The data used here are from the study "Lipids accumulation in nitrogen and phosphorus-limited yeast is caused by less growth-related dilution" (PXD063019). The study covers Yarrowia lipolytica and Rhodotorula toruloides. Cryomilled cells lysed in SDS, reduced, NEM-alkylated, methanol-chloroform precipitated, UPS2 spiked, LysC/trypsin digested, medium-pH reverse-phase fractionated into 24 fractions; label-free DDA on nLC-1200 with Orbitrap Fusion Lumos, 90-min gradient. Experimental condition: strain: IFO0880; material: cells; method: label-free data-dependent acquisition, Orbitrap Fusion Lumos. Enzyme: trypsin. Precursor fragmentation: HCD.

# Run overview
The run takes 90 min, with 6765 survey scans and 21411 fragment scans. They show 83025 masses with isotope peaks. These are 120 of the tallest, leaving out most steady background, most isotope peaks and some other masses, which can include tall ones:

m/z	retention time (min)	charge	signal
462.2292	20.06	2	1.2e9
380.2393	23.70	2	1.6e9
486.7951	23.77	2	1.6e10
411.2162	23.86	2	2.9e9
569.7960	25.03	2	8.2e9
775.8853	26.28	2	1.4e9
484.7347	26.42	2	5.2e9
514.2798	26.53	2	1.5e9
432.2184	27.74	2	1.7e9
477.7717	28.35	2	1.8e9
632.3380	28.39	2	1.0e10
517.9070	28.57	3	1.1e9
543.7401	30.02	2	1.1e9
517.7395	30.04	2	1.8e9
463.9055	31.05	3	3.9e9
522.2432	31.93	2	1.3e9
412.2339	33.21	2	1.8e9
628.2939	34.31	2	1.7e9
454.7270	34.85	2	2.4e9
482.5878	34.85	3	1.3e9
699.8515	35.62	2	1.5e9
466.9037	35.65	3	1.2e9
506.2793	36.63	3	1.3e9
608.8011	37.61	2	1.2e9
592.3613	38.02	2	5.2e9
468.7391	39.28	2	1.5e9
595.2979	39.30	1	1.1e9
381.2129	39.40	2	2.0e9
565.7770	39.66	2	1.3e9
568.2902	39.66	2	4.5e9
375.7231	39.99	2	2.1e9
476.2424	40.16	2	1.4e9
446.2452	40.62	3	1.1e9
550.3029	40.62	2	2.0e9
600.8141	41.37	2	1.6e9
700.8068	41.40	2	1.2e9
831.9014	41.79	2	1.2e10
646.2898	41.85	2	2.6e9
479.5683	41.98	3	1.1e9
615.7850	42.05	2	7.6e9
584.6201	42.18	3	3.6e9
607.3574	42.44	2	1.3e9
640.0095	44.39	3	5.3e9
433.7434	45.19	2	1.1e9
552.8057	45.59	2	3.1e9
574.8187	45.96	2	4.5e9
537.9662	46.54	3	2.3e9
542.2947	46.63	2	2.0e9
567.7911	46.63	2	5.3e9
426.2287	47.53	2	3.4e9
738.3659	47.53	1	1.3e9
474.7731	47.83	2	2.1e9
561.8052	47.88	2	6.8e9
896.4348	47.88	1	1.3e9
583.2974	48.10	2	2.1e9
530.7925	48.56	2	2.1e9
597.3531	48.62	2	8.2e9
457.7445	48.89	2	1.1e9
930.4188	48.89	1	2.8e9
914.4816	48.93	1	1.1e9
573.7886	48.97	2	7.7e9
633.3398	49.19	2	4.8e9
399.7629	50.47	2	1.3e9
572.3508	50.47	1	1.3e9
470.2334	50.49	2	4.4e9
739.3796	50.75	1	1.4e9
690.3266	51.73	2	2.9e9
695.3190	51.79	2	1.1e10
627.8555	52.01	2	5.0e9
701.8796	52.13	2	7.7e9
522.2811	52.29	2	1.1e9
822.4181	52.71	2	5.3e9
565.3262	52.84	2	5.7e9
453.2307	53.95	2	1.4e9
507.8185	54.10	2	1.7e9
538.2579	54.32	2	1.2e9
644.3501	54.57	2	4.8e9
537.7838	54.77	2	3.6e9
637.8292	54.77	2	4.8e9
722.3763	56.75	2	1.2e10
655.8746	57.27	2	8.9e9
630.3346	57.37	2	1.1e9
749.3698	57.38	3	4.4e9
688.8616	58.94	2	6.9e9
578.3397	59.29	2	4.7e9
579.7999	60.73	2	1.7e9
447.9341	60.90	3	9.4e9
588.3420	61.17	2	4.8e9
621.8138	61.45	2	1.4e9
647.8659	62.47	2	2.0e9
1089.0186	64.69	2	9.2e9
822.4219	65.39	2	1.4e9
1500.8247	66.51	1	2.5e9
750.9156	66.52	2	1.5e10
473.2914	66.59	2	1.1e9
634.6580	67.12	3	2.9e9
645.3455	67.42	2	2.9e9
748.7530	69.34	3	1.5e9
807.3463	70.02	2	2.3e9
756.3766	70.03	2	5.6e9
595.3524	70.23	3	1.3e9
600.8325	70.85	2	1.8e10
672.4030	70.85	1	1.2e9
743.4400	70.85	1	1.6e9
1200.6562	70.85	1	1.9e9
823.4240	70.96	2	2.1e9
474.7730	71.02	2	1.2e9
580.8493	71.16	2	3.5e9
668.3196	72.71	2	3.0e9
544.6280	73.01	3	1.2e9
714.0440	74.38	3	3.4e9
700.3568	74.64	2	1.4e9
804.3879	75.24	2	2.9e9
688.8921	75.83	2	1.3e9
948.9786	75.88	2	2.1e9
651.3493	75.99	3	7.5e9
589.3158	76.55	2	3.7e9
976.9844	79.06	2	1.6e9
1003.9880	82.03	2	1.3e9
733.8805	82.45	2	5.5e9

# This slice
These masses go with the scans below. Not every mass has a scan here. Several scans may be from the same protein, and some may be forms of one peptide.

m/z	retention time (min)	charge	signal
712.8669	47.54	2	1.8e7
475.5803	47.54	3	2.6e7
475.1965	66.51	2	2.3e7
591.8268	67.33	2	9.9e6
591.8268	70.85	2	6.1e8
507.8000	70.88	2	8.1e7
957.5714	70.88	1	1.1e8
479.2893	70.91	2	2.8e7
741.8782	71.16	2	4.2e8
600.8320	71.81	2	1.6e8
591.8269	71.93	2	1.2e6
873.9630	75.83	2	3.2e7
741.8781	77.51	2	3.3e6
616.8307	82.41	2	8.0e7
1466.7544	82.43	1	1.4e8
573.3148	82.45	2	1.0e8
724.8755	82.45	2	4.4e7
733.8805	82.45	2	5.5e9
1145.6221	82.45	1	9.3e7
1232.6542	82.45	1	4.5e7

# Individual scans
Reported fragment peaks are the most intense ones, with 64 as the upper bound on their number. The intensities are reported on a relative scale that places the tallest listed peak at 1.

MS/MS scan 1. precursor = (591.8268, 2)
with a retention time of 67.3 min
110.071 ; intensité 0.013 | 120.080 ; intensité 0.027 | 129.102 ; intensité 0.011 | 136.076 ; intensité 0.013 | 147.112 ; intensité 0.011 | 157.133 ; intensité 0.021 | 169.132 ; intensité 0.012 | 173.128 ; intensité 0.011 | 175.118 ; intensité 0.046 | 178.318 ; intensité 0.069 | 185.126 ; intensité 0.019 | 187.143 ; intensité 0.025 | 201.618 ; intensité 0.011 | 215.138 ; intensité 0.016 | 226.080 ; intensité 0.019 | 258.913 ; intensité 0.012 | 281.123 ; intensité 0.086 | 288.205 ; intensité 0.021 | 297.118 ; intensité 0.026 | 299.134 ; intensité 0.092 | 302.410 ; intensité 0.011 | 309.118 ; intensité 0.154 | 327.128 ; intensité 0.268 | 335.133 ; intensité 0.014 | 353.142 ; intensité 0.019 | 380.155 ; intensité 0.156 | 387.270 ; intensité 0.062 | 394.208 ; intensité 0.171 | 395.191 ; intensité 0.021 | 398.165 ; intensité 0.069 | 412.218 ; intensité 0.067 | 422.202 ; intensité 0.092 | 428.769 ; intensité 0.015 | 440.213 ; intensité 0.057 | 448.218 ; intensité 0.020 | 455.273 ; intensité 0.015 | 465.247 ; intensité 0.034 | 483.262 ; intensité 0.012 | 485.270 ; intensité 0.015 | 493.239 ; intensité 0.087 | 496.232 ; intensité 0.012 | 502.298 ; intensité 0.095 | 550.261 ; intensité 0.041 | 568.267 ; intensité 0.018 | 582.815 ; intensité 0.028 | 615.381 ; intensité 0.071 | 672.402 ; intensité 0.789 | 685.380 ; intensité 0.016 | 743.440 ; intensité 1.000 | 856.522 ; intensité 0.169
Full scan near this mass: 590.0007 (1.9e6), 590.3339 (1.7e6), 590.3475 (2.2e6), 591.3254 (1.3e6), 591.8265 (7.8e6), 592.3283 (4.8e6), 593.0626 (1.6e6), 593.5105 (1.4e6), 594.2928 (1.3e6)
Candidate sequences:
- D(-18.01)AGTIAGLDVLR	tentative
- DAGT(-18.01)IAGLDVLR	doubtful
Positional isomers that this scan does not fully resolve.
Protein: non-chaperonin molecular chaperone ATPase (FGENESH: predicted gene_9.267, A0A0K3CKS4)
Peak assignments, taking the likeliest candidate: 743.440 (y7) | 672.402 (y6) | 327.128 (b4) | 856.522 (y8) | 309.118 (b4-H2O) | 502.298 (y4) | 422.202 (b5-H2O) | 299.134 (a4) | 493.239 (b6-H2O) | 615.381 (y5) | 412.218 (a5) | 387.270 (y3) | 440.213 (b5) | 175.118 (y1) | 550.261 (b7-H2O) | 582.815 (precursor-H2O 2+) | 187.143 (internal TI-CO) | 288.205 (y2) | 157.133 (internal IA-CO) | 185.126 (internal IA) | 226.080 (b3) | 568.267 (b7) | 215.138 (internal TI) | 485.270 (y4-NH3) | 428.769 (y8 2+)

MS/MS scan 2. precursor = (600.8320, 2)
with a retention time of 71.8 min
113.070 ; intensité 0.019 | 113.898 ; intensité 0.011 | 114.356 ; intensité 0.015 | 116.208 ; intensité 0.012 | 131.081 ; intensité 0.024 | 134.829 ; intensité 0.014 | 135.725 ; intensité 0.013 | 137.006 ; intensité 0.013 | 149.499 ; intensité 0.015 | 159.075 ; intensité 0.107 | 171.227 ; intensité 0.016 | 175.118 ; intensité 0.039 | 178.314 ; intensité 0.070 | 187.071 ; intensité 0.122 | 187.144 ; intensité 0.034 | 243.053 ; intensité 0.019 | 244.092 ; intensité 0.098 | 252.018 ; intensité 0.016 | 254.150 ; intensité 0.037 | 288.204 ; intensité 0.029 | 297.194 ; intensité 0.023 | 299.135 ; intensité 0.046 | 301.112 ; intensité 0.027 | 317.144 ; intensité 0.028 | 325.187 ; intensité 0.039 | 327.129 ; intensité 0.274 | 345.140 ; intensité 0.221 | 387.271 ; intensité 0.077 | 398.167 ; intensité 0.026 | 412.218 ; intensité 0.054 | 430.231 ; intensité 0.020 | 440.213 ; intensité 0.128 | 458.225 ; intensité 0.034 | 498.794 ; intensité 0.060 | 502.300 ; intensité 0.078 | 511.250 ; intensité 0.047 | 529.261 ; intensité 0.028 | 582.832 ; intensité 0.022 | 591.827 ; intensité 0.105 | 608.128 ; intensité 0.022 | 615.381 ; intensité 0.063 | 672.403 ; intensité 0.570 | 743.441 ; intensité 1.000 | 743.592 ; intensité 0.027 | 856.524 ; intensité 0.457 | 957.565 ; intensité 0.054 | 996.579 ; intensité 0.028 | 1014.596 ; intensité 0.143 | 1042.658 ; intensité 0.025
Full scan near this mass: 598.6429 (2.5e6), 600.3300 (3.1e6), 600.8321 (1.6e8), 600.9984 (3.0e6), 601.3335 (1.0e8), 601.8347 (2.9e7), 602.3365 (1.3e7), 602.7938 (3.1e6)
Candidate sequences:
- DAGTIAGLDVLR	confident
Protein: non-chaperonin molecular chaperone ATPase (FGENESH: predicted gene_9.267, A0A0K3CKS4)
Peak assignments: 743.441 (y7) | 672.403 (y6) | 856.524 (y8) | 327.129 (b4-H2O) | 345.140 (b4) | 1014.596 (y10) | 440.213 (b5-H2O) | 187.071 (b2) | 159.075 (a2) | 591.827 (precursor-H2O 2+) | 244.092 (b3) | 502.300 (y4) | 387.271 (y3) | 615.381 (y5) | 498.794 (y10-H2O 2+) | 957.565 (y9) | 511.250 (b6-H2O) | 175.118 (y1) | 458.225 (b5) | 288.204 (y2) | 996.579 (y10-H2O) | 529.261 (b6) | 317.144 (a4) | 430.231 (a5)

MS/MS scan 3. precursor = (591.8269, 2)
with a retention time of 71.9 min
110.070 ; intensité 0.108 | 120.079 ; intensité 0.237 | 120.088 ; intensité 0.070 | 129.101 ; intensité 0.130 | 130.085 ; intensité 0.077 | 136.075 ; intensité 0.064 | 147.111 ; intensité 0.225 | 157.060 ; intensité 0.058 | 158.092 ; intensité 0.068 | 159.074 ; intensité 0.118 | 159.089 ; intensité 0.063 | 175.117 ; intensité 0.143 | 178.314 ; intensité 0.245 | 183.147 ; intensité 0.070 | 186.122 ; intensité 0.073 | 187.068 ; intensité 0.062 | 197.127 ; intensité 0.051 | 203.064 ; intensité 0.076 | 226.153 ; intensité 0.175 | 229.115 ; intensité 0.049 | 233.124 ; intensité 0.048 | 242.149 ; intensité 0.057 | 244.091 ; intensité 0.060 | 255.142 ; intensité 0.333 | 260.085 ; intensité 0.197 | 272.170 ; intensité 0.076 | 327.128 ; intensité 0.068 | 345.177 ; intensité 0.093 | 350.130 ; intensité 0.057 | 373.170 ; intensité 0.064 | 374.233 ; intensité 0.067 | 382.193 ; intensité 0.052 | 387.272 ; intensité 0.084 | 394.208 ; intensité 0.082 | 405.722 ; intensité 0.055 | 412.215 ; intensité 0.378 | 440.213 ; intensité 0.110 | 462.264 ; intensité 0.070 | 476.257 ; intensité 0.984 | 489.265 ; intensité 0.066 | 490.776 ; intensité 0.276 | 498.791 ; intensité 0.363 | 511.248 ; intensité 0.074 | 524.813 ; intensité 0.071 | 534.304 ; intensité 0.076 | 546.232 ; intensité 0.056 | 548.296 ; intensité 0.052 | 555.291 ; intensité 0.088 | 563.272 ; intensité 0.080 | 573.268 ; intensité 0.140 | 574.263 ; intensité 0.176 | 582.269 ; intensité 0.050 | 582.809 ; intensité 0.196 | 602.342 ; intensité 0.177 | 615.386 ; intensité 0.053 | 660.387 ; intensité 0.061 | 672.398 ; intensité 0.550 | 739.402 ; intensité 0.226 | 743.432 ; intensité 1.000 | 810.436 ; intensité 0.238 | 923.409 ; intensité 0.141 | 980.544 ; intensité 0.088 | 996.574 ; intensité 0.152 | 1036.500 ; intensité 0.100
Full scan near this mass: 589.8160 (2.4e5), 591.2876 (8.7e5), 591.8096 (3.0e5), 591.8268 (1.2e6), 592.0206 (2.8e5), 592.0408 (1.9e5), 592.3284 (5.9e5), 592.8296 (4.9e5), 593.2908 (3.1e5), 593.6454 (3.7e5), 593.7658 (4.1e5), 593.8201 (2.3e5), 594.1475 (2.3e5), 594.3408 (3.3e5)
Relative to scan 2, the neutral mass is about 18.01 Da lighter. Shared peaks include scan 2's b2, b3, y1, y3, y5, y6 and y7. Shifted by that mass: that scan's b4 to 327.128, b5 to 440.213, b6 to 511.248, y10 to 996.574.
Candidate sequences:
- DAGT(-18.01)IAGLDVLR	fairly confident
Protein: non-chaperonin molecular chaperone ATPase (FGENESH: predicted gene_9.267, A0A0K3CKS4)
Peak assignments: 743.432 (y7) | 672.398 (y6) | 412.215 (a5) | 498.791 (y10 2+) | 582.809 (precursor-H2O 2+) | 996.574 (y10) | 175.117 (y1) | 159.074 (a2) | 440.213 (b5) | 387.272 (y3) | 534.304 (y11 2+) | 511.248 (b6) | 158.092 (y1-NH3) | 327.128 (b4) | 187.068 (b2) | 244.091 (b3) | 242.149 (internal IAG) | 615.386 (y5)

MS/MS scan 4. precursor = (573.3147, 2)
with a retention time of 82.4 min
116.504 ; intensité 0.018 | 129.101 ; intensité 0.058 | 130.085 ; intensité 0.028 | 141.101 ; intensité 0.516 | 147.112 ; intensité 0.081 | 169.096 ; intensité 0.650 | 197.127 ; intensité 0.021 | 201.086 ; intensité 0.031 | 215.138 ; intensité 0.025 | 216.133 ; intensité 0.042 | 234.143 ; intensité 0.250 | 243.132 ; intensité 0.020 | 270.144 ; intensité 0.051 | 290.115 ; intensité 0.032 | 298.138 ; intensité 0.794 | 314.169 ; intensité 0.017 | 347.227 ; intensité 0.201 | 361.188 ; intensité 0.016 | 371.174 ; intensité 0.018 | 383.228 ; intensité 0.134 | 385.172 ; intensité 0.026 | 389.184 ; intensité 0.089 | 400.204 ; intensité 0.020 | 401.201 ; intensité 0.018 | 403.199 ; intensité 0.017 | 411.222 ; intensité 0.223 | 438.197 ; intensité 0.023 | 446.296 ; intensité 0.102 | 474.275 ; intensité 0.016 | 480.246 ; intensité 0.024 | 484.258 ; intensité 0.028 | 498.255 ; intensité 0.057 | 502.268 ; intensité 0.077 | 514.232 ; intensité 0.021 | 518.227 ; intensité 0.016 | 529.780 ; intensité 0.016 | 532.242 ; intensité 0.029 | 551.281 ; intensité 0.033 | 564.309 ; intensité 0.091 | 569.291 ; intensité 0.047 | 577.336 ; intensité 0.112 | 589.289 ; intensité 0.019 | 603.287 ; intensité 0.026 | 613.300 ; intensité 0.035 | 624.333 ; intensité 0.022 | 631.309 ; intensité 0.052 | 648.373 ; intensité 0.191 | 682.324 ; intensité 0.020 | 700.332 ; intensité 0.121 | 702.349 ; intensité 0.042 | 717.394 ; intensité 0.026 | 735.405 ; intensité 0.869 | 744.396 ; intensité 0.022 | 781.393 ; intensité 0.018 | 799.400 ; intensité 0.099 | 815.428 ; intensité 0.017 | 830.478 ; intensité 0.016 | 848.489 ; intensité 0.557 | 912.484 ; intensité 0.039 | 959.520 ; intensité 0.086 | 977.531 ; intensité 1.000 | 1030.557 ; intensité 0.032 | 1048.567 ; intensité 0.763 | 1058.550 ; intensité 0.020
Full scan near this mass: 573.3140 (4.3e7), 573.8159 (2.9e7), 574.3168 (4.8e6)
Candidate sequences:
- PAEISAMVLSK	confident
Protein: non-chaperonin molecular chaperone ATPase (FGENESH: predicted gene_9.267, A0A0K3CKS4)
Peak assignments: 977.531 (y9) | 735.405 (y7) | 298.138 (b3) | 1048.567 (y10) | 169.096 (b2) | 848.489 (y8) | 141.101 (a2) | 234.143 (y2) | 411.222 (b4) | 347.227 (y3) | 648.373 (y6) | 383.228 (a4) | 700.332 (b7) | 577.336 (y5) | 446.296 (y4) | 799.400 (b8) | 564.309 (precursor-H2O 2+) | 389.184 (internal SAMV) | 959.520 (y9-H2O) | 147.112 (y1) | 129.101 (y1-H2O) | 498.255 (b5) | 270.144 (a3) | 569.291 (b6) | 216.133 (y2-H2O) | 912.484 (b9) | 551.281 (b6-H2O) | 1030.557 (y10-H2O) | 290.115 (internal SAM) | 201.086 (internal AE) | 130.085 (y1-NH3) | 717.394 (y7-H2O) | 215.138 (internal EI-CO) | 480.246 (b5-H2O) | 682.324 (b7-H2O) | 243.132 (internal EI) | 781.393 (b8-H2O) | 401.201 (internal AEIS) | 314.169 (internal AEI) | 403.199 (internal ISAM) | 830.478 (y8-H2O)

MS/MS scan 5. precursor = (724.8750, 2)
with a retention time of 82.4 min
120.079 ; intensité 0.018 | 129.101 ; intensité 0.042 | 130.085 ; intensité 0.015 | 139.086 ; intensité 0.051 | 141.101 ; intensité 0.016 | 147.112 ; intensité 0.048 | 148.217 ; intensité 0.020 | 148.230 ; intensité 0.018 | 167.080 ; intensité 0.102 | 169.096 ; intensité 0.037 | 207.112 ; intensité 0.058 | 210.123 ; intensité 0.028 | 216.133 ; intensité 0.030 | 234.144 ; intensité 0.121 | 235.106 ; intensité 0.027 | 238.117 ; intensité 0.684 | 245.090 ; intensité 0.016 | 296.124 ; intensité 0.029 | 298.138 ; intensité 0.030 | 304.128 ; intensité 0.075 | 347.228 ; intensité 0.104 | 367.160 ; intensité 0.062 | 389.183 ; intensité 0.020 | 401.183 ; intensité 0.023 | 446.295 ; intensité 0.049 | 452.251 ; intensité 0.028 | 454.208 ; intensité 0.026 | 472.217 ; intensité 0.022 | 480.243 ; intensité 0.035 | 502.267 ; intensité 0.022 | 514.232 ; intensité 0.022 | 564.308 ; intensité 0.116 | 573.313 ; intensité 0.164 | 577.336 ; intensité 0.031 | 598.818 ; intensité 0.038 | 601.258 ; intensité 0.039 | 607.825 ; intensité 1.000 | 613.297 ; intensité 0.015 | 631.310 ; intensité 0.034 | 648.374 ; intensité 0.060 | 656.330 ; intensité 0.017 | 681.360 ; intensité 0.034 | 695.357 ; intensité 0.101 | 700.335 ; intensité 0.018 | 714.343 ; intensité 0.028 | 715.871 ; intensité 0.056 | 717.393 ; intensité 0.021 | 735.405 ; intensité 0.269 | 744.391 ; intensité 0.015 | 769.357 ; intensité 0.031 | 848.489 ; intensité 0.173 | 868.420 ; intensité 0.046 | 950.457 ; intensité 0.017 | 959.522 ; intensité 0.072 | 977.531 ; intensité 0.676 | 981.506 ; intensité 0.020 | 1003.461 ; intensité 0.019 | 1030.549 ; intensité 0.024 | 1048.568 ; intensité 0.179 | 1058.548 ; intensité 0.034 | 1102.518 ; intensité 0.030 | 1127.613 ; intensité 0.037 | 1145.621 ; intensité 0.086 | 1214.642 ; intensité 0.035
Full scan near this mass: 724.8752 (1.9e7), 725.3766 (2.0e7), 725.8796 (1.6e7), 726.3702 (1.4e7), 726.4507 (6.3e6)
Compared with scan 4, this peptide measures about 303.12 Da heavier. The two peak together, so the shorter may have broken off the longer in the ion source. The peaks in common include scan 4's y3, y4, y5, y6, y7, y8, y9 and y10. Moved by the same mass: scan 4's b2 to 472.217 (b5 here), b3 to 601.258 (b6 here), b4 to 714.343 (b7 here), b7 to 1003.461 (b10 here), b8 to 1102.518 (b11 here).
Candidate sequences:
- SFS(-18.01)PAEISAMVLSK	fairly confident
Protein: non-chaperonin molecular chaperone ATPase (FGENESH: predicted gene_9.267, A0A0K3CKS4)
Peak assignments: 607.825 (y12 2+) | 238.117 (internal S(-18.01)PA) | 977.531 (y9) | 735.405 (y7) | 1048.568 (y10) | 848.489 (y8) | 573.313 (y11 2+) | 234.144 (y2) | 564.308 (y11-H2O 2+) | 347.228 (y3) | 167.080 (internal S(-18.01)P) | 1145.621 (y11) | 304.128 (b3) | 959.522 (y9-H2O) | 367.160 (internal S(-18.01)PAE) | 648.374 (y6) | 207.112 (a2) | 715.871 (precursor-H2O 2+) | 139.086 (internal S(-18.01)P-CO) | 446.295 (y4) | 147.112 (y1) | 129.101 (y1-H2O) | 601.258 (b6) | 598.818 (y12-H2O 2+) | 169.096 (internal PA) | 1127.613 (y11-H2O) | 1214.642 (y12) | 681.360 (y13 2+) | 577.336 (y5) | 1102.518 (b11) | 298.138 (internal PAE) | 216.133 (y2-H2O) | 714.343 (b7) | 235.106 (b2) | 454.208 (b5-H2O) | 1030.549 (y10-H2O) | 401.183 (b4) | 472.217 (b5) | 717.393 (y7-H2O) | 389.183 (internal SAMV) | 1003.461 (b10) | 120.079 (imm. F) | 141.101 (internal PA-CO) | 130.085 (y1-NH3)

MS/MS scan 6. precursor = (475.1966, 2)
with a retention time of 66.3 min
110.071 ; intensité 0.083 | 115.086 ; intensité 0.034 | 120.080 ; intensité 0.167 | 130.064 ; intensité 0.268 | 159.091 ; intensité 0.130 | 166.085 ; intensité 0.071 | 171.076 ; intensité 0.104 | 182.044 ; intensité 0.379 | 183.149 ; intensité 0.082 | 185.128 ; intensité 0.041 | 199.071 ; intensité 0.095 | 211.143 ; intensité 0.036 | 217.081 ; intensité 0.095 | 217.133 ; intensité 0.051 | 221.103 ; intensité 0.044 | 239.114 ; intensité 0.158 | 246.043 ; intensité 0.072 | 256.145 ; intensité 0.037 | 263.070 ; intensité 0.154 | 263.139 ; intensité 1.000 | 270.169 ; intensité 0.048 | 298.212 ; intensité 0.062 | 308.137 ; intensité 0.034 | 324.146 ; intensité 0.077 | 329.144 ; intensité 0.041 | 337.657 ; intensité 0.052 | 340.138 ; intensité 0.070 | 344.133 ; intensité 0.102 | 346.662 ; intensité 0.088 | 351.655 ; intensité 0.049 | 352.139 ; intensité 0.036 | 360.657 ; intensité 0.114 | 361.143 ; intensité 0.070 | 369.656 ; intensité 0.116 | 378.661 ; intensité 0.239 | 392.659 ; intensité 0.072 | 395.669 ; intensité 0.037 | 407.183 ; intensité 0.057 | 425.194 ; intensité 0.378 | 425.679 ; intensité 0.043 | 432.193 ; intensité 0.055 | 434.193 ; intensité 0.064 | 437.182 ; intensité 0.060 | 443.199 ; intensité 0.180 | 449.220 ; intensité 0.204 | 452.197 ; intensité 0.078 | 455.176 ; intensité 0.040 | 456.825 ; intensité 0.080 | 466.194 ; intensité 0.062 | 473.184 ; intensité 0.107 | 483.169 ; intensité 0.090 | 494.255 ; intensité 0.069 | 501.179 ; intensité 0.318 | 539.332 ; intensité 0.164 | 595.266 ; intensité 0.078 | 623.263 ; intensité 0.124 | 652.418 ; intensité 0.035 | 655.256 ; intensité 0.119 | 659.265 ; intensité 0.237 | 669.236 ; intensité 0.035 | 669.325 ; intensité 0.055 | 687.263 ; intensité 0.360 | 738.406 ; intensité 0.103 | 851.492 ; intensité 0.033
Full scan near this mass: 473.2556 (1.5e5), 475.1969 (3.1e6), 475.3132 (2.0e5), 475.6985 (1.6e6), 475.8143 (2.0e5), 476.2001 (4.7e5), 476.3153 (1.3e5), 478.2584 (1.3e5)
Candidate sequences:
- DM(+15.99)THWPF	fairly confident
Protein: non-chaperonin molecular chaperone ATPase (FGENESH: predicted gene_9.267, A0A0K3CKS4)
Peak assignments: 263.139 (y2) | 425.194 (internal THW) | 687.263 (b5) | 501.179 (b4) | 659.265 (a5) | 449.220 (y3) | 443.199 (precursor-CH4SO 2+) | 120.080 (imm. F) | 263.070 (b2) | 159.091 (imm. W) | 623.263 (b5-CH4SO) | 473.184 (a4) | 344.133 (b5 2+) | 199.071 (b2-CH4SO) | 483.169 (b4-H2O) | 110.071 (imm. H) | 392.659 (b6 2+) | 166.085 (y1) | 466.194 (precursor-H2O 2+) | 437.182 (b4-CH4SO) | 407.183 (internal THW-H2O) | 669.325 (y5-H2O)

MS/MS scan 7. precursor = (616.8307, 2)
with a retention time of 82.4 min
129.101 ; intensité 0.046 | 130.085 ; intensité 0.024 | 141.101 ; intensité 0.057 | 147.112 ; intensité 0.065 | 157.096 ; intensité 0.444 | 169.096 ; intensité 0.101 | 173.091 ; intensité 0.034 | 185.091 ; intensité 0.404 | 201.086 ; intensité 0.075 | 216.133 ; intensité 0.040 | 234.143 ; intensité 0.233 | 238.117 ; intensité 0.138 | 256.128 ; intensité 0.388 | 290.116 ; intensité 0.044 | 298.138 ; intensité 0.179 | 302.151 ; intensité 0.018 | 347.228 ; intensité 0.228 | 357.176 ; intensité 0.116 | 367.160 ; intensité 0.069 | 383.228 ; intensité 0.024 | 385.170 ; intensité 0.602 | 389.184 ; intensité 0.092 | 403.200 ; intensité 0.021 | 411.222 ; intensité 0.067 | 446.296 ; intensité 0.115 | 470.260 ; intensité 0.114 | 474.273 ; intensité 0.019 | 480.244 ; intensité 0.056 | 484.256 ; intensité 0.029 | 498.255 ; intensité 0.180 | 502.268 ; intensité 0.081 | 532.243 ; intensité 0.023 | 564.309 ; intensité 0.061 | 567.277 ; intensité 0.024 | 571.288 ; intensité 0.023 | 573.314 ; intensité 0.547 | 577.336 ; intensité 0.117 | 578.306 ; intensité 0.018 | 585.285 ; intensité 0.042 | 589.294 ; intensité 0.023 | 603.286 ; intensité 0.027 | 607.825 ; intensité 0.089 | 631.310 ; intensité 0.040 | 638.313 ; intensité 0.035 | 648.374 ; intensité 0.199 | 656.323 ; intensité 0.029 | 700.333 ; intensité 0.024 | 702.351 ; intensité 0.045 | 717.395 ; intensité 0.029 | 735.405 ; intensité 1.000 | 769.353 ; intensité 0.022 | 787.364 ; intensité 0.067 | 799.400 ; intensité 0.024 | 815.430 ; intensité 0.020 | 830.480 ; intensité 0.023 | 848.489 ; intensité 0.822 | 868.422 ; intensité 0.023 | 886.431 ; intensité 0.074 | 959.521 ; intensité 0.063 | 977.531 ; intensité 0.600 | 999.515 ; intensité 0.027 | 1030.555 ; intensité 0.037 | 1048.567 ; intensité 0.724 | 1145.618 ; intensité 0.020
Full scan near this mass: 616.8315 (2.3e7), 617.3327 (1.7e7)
Relative to scan 4, the neutral mass is about 87.03 Da heavier. Recurring here: scan 4's y3, y4, y5, y6, y7, y8, y9 and y10. Moved by the same mass: that scan's b2 to 256.128 (b3 here), b3 to 385.170 (b4 here), b4 to 498.255 (b5 here), b5 to 585.285 (b6 here), b6 to 656.323 (b7 here).
Candidate sequences:
- SPAEISAMVLSK	confident
Protein: non-chaperonin molecular chaperone ATPase (FGENESH: predicted gene_9.267, A0A0K3CKS4)
Peak assignments: 735.405 (y7) | 848.489 (y8) | 1048.567 (y10) | 385.170 (b4) | 977.531 (y9) | 573.314 (y11 2+) | 157.096 (a2) | 185.091 (b2) | 256.128 (b3) | 234.143 (y2) | 347.228 (y3) | 648.374 (y6) | 498.255 (b5) | 298.138 (internal PAE) | 238.117 (b3-H2O) | 577.336 (y5) | 357.176 (a4) | 446.296 (y4) | 470.260 (a5) | 169.096 (internal PA) | 389.184 (internal SAMV) | 607.825 (precursor-H2O 2+) | 201.086 (internal AE) | 886.431 (b9) | 367.160 (b4-H2O) | 787.364 (b8) | 411.222 (internal PAEI) | 147.112 (y1) | 959.521 (y9-H2O) | 564.309 (y11-H2O 2+) | 141.101 (internal PA-CO) | 480.244 (b5-H2O) | 129.101 (y1-H2O) | 290.116 (internal SAM) | 585.285 (b6) | 216.133 (y2-H2O) | 1030.555 (y10-H2O) | 638.313 (b7-H2O) | 173.091 (internal AE-CO) | 656.323 (b7) | 717.395 (y7-H2O) | 999.515 (b10) | 130.085 (y1-NH3) | 567.277 (b6-H2O) | 868.422 (b9-H2O) | 830.480 (y8-H2O) | 769.353 (b8-H2O) | 403.200 (internal ISAM) | 1145.618 (y11) | 302.151 (internal AMV)

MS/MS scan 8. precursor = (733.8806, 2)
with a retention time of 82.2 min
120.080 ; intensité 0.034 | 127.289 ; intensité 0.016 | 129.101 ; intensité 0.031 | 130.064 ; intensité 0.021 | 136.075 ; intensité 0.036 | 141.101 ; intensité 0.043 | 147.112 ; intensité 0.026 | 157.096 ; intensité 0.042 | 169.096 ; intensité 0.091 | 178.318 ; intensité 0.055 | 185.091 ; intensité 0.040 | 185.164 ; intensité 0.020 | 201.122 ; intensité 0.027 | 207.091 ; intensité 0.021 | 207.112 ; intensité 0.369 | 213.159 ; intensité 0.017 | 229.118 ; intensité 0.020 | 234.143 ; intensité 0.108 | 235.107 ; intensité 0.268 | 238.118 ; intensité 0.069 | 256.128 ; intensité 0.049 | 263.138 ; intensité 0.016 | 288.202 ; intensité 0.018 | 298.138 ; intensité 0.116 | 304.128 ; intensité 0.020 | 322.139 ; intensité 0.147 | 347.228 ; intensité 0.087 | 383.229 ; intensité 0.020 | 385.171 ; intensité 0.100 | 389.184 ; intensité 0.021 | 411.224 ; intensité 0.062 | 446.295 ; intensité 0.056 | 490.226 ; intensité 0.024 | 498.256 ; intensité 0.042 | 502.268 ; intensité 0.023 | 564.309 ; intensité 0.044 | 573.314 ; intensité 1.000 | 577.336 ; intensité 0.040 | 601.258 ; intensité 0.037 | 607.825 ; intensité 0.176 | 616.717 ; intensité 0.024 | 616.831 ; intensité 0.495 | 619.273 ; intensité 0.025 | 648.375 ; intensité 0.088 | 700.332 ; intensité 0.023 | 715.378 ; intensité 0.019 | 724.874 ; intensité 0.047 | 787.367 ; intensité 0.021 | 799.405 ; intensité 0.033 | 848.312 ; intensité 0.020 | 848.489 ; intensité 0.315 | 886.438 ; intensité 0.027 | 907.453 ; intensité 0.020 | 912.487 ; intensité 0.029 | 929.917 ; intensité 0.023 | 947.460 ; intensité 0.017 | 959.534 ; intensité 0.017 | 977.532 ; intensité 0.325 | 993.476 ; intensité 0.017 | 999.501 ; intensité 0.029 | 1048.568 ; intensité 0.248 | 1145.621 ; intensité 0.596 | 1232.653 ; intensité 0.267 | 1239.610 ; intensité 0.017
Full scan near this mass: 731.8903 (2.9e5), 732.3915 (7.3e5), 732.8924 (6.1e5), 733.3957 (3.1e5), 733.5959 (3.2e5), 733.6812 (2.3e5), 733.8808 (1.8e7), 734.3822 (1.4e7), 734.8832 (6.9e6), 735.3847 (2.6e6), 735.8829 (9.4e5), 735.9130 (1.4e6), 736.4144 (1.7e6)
Relative to scan 5, the neutral mass is about 18.01 Da heavier. Shared peaks include that scan's y4, y5, y6, y8, y9, y10, y11 and y11 2+. Moved by the same mass, divided by the ion's charge: scan 5's b3 to 322.139, b5 to 490.226, b6 to 619.273, y12 to 1232.653, y12 2+ to 616.831.
Candidate sequences:
- SFSPAEISAMVLSK	confident
Protein: non-chaperonin molecular chaperone ATPase (FGENESH: predicted gene_9.267, A0A0K3CKS4)
Peak assignments: 573.314 (y11 2+) | 1145.621 (y11) | 616.831 (y12 2+) | 207.112 (a2) | 977.532 (y9) | 848.489 (y8) | 235.107 (b2) | 1232.653 (y12) | 1048.568 (y10) | 607.825 (y12-H2O 2+) | 322.139 (b3) | 298.138 (internal PAE) | 234.143 (y2) | 385.171 (internal SPAE) | 169.096 (internal PA) | 648.375 (y6) | 347.228 (y3) | 238.118 (internal SPA-H2O) | 411.224 (internal PAEI) | 446.295 (y4) | 256.128 (internal SPA) | 724.874 (precursor-H2O 2+) | 564.309 (y11-H2O 2+) | 141.101 (internal PA-CO) | 498.256 (internal PAEIS) | 157.096 (internal SP-CO) | 577.336 (y5) | 185.091 (internal SP) | 601.258 (b6-H2O) | 120.080 (imm. F) | 129.101 (y1-H2O) | 201.122 (internal IS) | 147.112 (y1) | 619.273 (b6) | 490.226 (b5) | 389.184 (internal SAMV) | 185.164 (internal VL-CO) | 304.128 (b3-H2O) | 213.159 (internal VL)

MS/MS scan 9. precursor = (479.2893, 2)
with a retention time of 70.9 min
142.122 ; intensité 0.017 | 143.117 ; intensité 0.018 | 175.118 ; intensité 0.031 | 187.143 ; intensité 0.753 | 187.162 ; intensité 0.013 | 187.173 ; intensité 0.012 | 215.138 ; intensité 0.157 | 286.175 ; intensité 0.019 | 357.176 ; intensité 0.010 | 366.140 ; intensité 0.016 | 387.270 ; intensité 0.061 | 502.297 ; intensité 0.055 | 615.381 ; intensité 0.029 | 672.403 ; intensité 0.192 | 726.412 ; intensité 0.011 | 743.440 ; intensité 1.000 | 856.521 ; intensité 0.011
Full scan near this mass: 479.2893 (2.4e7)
Relative to scan 2, this peptide measures about 243.09 Da lighter. The peaks in common include scan 2's y1, y3, y4, y5, y6, y7 and y8. Moved by the same mass: scan 2's b5 to 215.138 (b2 here), b6 to 286.175 (b3 here).
Candidate sequences:
- TIAGLDVLR	confident
Protein: non-chaperonin molecular chaperone ATPase (FGENESH: predicted gene_9.267, A0A0K3CKS4)
Peak assignments: 743.440 (y7) | 187.143 (a2) | 672.403 (y6) | 215.138 (b2) | 387.270 (y3) | 502.297 (y4) | 175.118 (y1) | 615.381 (y5) | 286.175 (b3) | 856.521 (y8) | 726.412 (y7-NH3) | 357.176 (internal AGLD)

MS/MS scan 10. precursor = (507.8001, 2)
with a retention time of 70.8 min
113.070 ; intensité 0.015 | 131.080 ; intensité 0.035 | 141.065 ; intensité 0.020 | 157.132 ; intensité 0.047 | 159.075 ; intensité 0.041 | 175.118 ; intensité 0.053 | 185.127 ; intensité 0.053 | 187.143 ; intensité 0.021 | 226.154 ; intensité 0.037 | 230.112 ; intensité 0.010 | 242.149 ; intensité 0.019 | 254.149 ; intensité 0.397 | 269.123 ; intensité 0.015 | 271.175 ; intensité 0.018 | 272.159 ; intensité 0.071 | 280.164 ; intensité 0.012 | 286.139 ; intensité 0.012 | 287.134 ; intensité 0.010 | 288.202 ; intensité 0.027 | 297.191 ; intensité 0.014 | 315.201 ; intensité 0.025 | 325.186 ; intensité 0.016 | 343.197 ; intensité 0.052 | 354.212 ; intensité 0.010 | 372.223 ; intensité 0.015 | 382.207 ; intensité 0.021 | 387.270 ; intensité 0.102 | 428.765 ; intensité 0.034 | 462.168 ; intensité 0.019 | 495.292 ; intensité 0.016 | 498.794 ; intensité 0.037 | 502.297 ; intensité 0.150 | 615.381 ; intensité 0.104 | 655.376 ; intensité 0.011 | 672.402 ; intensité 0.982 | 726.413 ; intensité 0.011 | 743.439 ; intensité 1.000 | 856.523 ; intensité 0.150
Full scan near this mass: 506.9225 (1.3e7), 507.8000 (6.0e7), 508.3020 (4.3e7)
Compared with scan 9, this peptide measures about 57.02 Da heavier. The two peak together, so the shorter may have broken off the longer in the ion source. Recurring here: scan 9's y1, y3, y4, y5, y6, y7 and y8. Shifted by that mass: that scan's b2 to 272.159 (b3 here), b3 to 343.197 (b4 here).
Candidate sequences:
- GTIAGLDVLR	confident
Protein: non-chaperonin molecular chaperone ATPase (FGENESH: predicted gene_9.267, A0A0K3CKS4)
Peak assignments: 743.439 (y7) | 672.402 (y6) | 254.149 (b3-H2O) | 502.297 (y4) | 856.523 (y8) | 615.381 (y5) | 387.270 (y3) | 272.159 (b3) | 175.118 (y1) | 185.127 (internal IA) | 343.197 (b4) | 157.132 (internal IA-CO) | 159.075 (b2) | 498.794 (precursor-H2O 2+) | 131.080 (a2) | 428.765 (y8 2+) | 288.202 (y2) | 315.201 (a4) | 382.207 (b5-H2O) | 141.065 (b2-H2O) | 242.149 (internal IAG) | 271.175 (y2-NH3) | 325.186 (b4-H2O) | 495.292 (b6-H2O) | 372.223 (y7 2+) | 286.139 (internal GLD) | 655.376 (y6-NH3) | 726.413 (y7-NH3)

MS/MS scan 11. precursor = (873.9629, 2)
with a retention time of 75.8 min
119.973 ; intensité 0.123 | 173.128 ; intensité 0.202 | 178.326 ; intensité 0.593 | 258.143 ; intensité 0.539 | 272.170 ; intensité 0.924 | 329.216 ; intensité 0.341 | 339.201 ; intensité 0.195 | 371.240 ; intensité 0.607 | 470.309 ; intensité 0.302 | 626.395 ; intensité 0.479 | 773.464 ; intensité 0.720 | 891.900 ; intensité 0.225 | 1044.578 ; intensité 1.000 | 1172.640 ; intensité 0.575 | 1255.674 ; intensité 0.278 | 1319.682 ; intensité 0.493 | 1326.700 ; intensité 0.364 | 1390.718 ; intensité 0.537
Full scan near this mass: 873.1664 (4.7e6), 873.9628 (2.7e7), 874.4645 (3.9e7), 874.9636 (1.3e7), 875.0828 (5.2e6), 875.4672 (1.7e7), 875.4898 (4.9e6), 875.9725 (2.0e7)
Candidate sequences:
- SLGVAM(+15.99)QGDVFGVVVPR	confident
Protein: non-chaperonin molecular chaperone ATPase (FGENESH: predicted gene_9.267, A0A0K3CKS4)
Peak assignments: 1044.578 (y10) | 272.170 (y2) | 773.464 (y7) | 371.240 (y3) | 1172.640 (y11) | 258.143 (b3) | 1390.718 (y13) | 1319.682 (y12) | 626.395 (y6) | 470.309 (y4) | 1255.674 (y12-CH4SO) | 173.128 (a2) | 339.201 (b4-H2O)

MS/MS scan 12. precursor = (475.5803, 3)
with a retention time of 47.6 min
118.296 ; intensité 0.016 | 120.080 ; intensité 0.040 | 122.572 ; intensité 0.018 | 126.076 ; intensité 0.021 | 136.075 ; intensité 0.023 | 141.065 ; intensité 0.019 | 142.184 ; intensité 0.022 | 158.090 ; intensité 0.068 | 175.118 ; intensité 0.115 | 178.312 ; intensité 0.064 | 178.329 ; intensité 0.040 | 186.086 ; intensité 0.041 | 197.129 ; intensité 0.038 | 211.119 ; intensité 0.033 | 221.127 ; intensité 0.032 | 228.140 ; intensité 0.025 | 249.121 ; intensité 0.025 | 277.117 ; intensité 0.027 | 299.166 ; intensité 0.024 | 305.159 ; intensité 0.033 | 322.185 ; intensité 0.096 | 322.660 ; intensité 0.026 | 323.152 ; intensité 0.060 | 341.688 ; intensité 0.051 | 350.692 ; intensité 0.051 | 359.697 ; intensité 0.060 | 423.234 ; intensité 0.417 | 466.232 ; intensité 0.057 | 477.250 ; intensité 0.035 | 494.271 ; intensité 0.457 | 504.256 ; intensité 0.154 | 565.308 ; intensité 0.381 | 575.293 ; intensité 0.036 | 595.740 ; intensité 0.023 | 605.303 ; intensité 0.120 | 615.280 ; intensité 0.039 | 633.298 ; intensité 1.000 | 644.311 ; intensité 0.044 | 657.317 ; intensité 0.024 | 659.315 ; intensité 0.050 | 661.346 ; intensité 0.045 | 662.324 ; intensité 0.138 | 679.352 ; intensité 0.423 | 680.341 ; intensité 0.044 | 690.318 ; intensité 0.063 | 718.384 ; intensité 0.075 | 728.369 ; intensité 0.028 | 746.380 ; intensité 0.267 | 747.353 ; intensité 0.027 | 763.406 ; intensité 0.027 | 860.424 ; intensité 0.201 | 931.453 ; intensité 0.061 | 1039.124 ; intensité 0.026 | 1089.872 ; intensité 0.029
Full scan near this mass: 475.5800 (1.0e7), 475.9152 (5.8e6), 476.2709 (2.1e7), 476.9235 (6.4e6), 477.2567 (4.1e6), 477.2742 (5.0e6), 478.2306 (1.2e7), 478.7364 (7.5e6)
Candidate sequences:
- ARFEEINAATFR	confident
Protein: non-chaperonin molecular chaperone ATPase (FGENESH: predicted gene_9.267, A0A0K3CKS4)
Peak assignments: 633.298 (b5) | 494.271 (y4) | 679.352 (y6) | 423.234 (y3) | 565.308 (y5) | 746.380 (b6) | 860.424 (b7) | 504.256 (b4) | 662.324 (y6-NH3) | 605.303 (a5) | 175.118 (y1) | 322.185 (y2) | 718.384 (a6) | 158.090 (y1-NH3) | 931.453 (b8) | 466.232 (b8 2+) | 661.346 (y6-H2O) | 186.086 (internal NA) | 120.080 (imm. F) | 477.250 (y4-NH3) | 211.119 (b2-NH3) | 305.159 (y2-NH3) | 221.127 (internal TF-CO) | 728.369 (b6-H2O) | 277.117 (internal FE) | 249.121 (internal TF)

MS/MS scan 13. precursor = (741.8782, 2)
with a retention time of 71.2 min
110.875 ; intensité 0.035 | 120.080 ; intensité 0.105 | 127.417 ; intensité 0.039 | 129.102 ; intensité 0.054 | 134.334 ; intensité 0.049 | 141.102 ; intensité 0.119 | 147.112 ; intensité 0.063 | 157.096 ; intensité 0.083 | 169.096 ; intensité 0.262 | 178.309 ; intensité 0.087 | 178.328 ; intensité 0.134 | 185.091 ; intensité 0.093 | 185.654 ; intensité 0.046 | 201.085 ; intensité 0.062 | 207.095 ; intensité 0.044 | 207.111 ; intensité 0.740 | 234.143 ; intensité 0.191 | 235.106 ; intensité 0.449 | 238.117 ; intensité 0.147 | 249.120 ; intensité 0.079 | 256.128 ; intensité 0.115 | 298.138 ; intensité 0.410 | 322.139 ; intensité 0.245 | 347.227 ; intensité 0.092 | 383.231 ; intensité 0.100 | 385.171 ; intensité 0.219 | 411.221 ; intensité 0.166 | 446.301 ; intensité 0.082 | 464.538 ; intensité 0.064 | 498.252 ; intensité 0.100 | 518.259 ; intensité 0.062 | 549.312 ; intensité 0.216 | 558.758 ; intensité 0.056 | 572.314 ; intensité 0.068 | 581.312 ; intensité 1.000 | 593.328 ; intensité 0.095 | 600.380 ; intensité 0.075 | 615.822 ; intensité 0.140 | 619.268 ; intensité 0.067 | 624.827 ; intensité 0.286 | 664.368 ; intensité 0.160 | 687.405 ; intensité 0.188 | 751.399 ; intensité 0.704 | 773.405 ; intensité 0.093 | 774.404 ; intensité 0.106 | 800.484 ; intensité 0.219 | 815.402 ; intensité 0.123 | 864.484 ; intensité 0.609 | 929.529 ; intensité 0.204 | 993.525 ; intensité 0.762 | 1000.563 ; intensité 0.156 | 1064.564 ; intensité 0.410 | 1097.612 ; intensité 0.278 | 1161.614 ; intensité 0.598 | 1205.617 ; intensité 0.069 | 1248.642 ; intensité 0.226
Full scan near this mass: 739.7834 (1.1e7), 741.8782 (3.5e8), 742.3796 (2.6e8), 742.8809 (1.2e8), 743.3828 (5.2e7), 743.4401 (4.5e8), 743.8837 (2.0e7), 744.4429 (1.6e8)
Compared with scan 8, this peptide measures about 16.00 Da heavier. The peaks in common include that scan's b2, b3, b6, y1, y2, y3 and y4. Moved by the same mass: that scan's y5 to 593.328, y6 to 664.368, y8 to 864.484, y9 to 993.525, y10 to 1064.564.
Candidate sequences:
- SFSPAEISAM(+15.99)VLSK	confident
Protein: non-chaperonin molecular chaperone ATPase (FGENESH: predicted gene_9.267, A0A0K3CKS4)
Peak assignments: 581.312 (y11 2+) | 993.525 (y9) | 207.111 (a2) | 751.399 (y7) | 864.484 (y8) | 1161.614 (y11) | 235.106 (b2) | 298.138 (internal PAE) | 1064.564 (y10) | 624.827 (y12 2+) | 1097.612 (y11-CH4SO) | 169.096 (internal PA) | 322.139 (b3) | 1248.642 (y12) | 800.484 (y8-CH4SO) | 385.171 (internal SPAE) | 549.312 (y11-CH4SO 2+) | 929.529 (y9-CH4SO) | 234.143 (y2) | 687.405 (y7-CH4SO) | 411.221 (internal PAEI) | 664.368 (y6) | 1000.563 (y10-CH4SO) | 238.117 (internal SPA-H2O) | 615.822 (y12-H2O 2+) | 141.102 (internal PA-CO) | 256.128 (internal SPA) | 120.080 (imm. F) | 498.252 (internal PAEIS) | 593.328 (y5) | 185.091 (internal SP) | 347.227 (y3) | 157.096 (internal SP-CO) | 446.301 (y4) | 619.268 (b6) | 147.112 (y1) | 201.085 (internal AE) | 129.102 (y1-H2O)

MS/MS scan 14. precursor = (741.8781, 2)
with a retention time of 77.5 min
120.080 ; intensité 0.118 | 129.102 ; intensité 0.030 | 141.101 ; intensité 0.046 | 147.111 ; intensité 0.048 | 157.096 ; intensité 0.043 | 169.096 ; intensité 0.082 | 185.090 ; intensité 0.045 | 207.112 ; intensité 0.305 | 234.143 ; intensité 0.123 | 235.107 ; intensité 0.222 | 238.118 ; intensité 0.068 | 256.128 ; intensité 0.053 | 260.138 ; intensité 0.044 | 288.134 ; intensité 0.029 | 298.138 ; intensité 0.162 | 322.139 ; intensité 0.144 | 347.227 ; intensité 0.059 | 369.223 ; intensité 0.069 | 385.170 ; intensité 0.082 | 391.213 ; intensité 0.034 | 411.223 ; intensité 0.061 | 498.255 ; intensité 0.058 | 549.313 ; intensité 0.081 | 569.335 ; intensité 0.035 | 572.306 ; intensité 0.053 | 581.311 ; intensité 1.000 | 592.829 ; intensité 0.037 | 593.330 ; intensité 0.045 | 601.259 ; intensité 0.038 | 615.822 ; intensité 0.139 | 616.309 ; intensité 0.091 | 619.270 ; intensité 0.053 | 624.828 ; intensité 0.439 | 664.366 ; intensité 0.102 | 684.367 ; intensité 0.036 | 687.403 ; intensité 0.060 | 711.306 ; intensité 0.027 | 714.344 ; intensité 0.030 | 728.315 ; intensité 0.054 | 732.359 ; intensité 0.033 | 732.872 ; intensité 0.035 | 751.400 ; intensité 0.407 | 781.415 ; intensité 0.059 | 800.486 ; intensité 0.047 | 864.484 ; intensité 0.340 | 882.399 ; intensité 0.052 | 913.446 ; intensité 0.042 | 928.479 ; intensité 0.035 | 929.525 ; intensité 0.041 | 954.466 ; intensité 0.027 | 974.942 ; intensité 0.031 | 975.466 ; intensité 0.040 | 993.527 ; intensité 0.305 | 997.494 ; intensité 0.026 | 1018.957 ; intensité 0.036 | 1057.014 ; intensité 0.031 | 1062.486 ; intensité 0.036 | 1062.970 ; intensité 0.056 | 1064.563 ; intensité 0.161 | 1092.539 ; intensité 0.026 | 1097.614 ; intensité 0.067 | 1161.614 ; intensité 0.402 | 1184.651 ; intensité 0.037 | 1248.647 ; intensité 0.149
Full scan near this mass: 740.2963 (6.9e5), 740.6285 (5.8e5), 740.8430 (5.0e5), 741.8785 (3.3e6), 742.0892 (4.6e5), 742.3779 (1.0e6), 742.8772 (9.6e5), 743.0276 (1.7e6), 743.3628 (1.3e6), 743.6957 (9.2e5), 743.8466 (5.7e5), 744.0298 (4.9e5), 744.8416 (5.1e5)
Same precursor as scan 13, but 6 min later. The peaks in common include scan 13's y7, y8, y9, y10, y11, y11 2+, y12 and y12 2+.
Candidate sequences:
- SFSPAEISAM(+15.99)VLSK	confident
Protein: non-chaperonin molecular chaperone ATPase (FGENESH: predicted gene_9.267, A0A0K3CKS4)
Peak assignments: 581.311 (y11 2+) | 624.828 (y12 2+) | 751.400 (y7) | 1161.614 (y11) | 864.484 (y8) | 207.112 (a2) | 993.527 (y9) | 235.107 (b2) | 298.138 (internal PAE) | 1064.563 (y10) | 1248.647 (y12) | 322.139 (b3) | 615.822 (y12-H2O 2+) | 234.143 (y2) | 120.080 (imm. F) | 664.366 (y6) | 616.309 (y12-NH3 2+) | 169.096 (internal PA) | 385.170 (internal SPAE) | 549.313 (y11-CH4SO 2+) | 238.118 (internal SPA-H2O) | 1097.614 (y11-CH4SO) | 411.223 (internal PAEI) | 687.403 (y7-CH4SO) | 347.227 (y3) | 498.255 (internal PAEIS) | 619.270 (b6) | 256.128 (internal SPA) | 572.306 (y11-H2O 2+) | 147.111 (y1) | 800.486 (y8-CH4SO) | 141.101 (internal PA-CO) | 185.090 (internal SP) | 593.330 (y5) | 157.096 (internal SP-CO) | 929.525 (y9-CH4SO) | 601.259 (b6-H2O) | 592.829 (y12-CH4SO 2+) | 1184.651 (y12-CH4SO) | 732.872 (precursor-H2O 2+) | 732.359 (b7) | 129.102 (y1-H2O) | 714.344 (b7-H2O)

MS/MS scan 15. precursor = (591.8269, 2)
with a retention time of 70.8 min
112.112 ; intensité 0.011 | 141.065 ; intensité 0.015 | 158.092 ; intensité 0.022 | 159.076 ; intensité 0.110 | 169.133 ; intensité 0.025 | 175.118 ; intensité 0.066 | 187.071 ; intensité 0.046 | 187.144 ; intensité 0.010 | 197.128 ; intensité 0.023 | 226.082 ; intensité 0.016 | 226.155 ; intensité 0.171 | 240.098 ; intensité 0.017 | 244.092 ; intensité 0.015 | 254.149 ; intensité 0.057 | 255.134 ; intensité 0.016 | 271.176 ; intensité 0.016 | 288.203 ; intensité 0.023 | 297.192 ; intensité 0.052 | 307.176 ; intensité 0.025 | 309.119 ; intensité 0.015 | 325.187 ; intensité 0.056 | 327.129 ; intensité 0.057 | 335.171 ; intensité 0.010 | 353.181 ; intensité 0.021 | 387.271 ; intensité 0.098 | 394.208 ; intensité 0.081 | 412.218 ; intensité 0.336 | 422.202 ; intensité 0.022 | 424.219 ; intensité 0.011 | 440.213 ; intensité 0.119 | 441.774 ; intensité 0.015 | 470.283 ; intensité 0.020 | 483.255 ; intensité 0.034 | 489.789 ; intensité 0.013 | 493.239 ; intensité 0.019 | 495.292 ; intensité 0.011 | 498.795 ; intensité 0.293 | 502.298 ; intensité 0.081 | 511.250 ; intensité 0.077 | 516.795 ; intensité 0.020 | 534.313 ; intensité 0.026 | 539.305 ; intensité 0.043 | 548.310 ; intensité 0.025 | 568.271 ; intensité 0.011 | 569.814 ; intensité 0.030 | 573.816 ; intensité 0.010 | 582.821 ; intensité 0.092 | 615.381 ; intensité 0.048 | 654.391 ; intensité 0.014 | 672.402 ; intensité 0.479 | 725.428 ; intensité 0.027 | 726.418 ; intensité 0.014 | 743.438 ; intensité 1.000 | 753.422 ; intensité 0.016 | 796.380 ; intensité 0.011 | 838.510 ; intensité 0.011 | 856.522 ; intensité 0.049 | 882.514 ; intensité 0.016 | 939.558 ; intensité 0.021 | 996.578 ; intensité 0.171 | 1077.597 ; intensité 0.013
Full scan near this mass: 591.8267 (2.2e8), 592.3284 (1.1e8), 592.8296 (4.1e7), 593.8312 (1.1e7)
The same precursor as scan 3. Shared peaks include that scan's y1, y3, y5, y6, y7, y10, y10 2+ and y11 2+.
Candidate sequences:
- DAGT(-18.01)IAGLDVLR	fairly confident
Protein: non-chaperonin molecular chaperone ATPase (FGENESH: predicted gene_9.267, A0A0K3CKS4)
Peak assignments: 743.438 (y7) | 672.402 (y6) | 412.218 (a5) | 498.795 (y10 2+) | 996.578 (y10) | 440.213 (b5) | 159.076 (a2) | 387.271 (y3) | 582.821 (precursor-H2O 2+) | 502.298 (y4) | 511.250 (b6) | 175.118 (y1) | 254.149 (internal GT(-18.01)I) | 327.129 (b4) | 325.187 (internal AGT(-18.01)I) | 856.522 (y8) | 615.381 (y5) | 187.071 (b2) | 483.255 (a6) | 725.428 (y7-H2O) | 534.313 (y11 2+) | 169.133 (internal T(-18.01)I-CO) | 288.203 (y2) | 197.128 (internal T(-18.01)I) | 422.202 (b5-H2O) | 158.092 (y1-NH3) | 939.558 (y9) | 470.283 (y9 2+) | 493.239 (b6-H2O) | 226.082 (b3-H2O) | 271.176 (y2-NH3) | 244.092 (b3) | 141.065 (internal GT(-18.01)) | 309.119 (b4-H2O) | 726.418 (y7-NH3) | 654.391 (y6-H2O) | 489.789 (y10-H2O 2+) | 568.271 (b7) | 796.380 (b9) | 838.510 (y8-H2O)

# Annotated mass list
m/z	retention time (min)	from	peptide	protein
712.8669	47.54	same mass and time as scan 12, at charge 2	ARFEEINAATFR	non-chaperonin molecular chaperone ATPase (A0A0K3CKS4)
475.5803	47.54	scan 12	ARFEEINAATFR	non-chaperonin molecular chaperone ATPase (A0A0K3CKS4)
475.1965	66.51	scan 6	DM(+15.99)THWPF	non-chaperonin molecular chaperone ATPase (A0A0K3CKS4)
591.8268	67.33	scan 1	D(-18.01)AGTIAGLDVLR (site uncertain)	non-chaperonin molecular chaperone ATPase (A0A0K3CKS4)
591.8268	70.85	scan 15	DAGT(-18.01)IAGLDVLR	non-chaperonin molecular chaperone ATPase (A0A0K3CKS4)
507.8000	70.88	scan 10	GTIAGLDVLR	non-chaperonin molecular chaperone ATPase (A0A0K3CKS4)
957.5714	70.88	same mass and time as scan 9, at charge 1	TIAGLDVLR	non-chaperonin molecular chaperone ATPase (A0A0K3CKS4)
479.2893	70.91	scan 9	TIAGLDVLR	non-chaperonin molecular chaperone ATPase (A0A0K3CKS4)
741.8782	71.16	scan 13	SFSPAEISAM(+15.99)VLSK	non-chaperonin molecular chaperone ATPase (A0A0K3CKS4)
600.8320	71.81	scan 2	DAGTIAGLDVLR	non-chaperonin molecular chaperone ATPase (A0A0K3CKS4)
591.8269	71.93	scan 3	DAGT(-18.01)IAGLDVLR	non-chaperonin molecular chaperone ATPase (A0A0K3CKS4)
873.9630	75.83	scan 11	SLGVAM(+15.99)QGDVFGVVVPR	non-chaperonin molecular chaperone ATPase (A0A0K3CKS4)
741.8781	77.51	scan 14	SFSPAEISAM(+15.99)VLSK	non-chaperonin molecular chaperone ATPase (A0A0K3CKS4)
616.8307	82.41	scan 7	SPAEISAMVLSK	non-chaperonin molecular chaperone ATPase (A0A0K3CKS4)
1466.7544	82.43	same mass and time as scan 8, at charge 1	SFSPAEISAMVLSK	non-chaperonin molecular chaperone ATPase (A0A0K3CKS4)
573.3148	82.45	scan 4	PAEISAMVLSK	non-chaperonin molecular chaperone ATPase (A0A0K3CKS4)
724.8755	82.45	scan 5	SFS(-18.01)PAEISAMVLSK	non-chaperonin molecular chaperone ATPase (A0A0K3CKS4)
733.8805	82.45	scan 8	SFSPAEISAMVLSK	non-chaperonin molecular chaperone ATPase (A0A0K3CKS4)
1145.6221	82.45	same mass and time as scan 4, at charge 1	PAEISAMVLSK	non-chaperonin molecular chaperone ATPase (A0A0K3CKS4)
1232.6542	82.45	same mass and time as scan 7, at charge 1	SPAEISAMVLSK	non-chaperonin molecular chaperone ATPase (A0A0K3CKS4)

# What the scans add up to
- Scans 1, 2, 3, 4, 5, 6, 7, 8, 9, 10, 11, 12, 13, 14 and 15: 9 peptides of non-chaperonin molecular chaperone ATPase (FGENESH: predicted gene_9.267, A0A0K3CKS4). These scans cover residues 103-109, 130-143, 177-188, 320-331 and 420-436 of its 629 residues.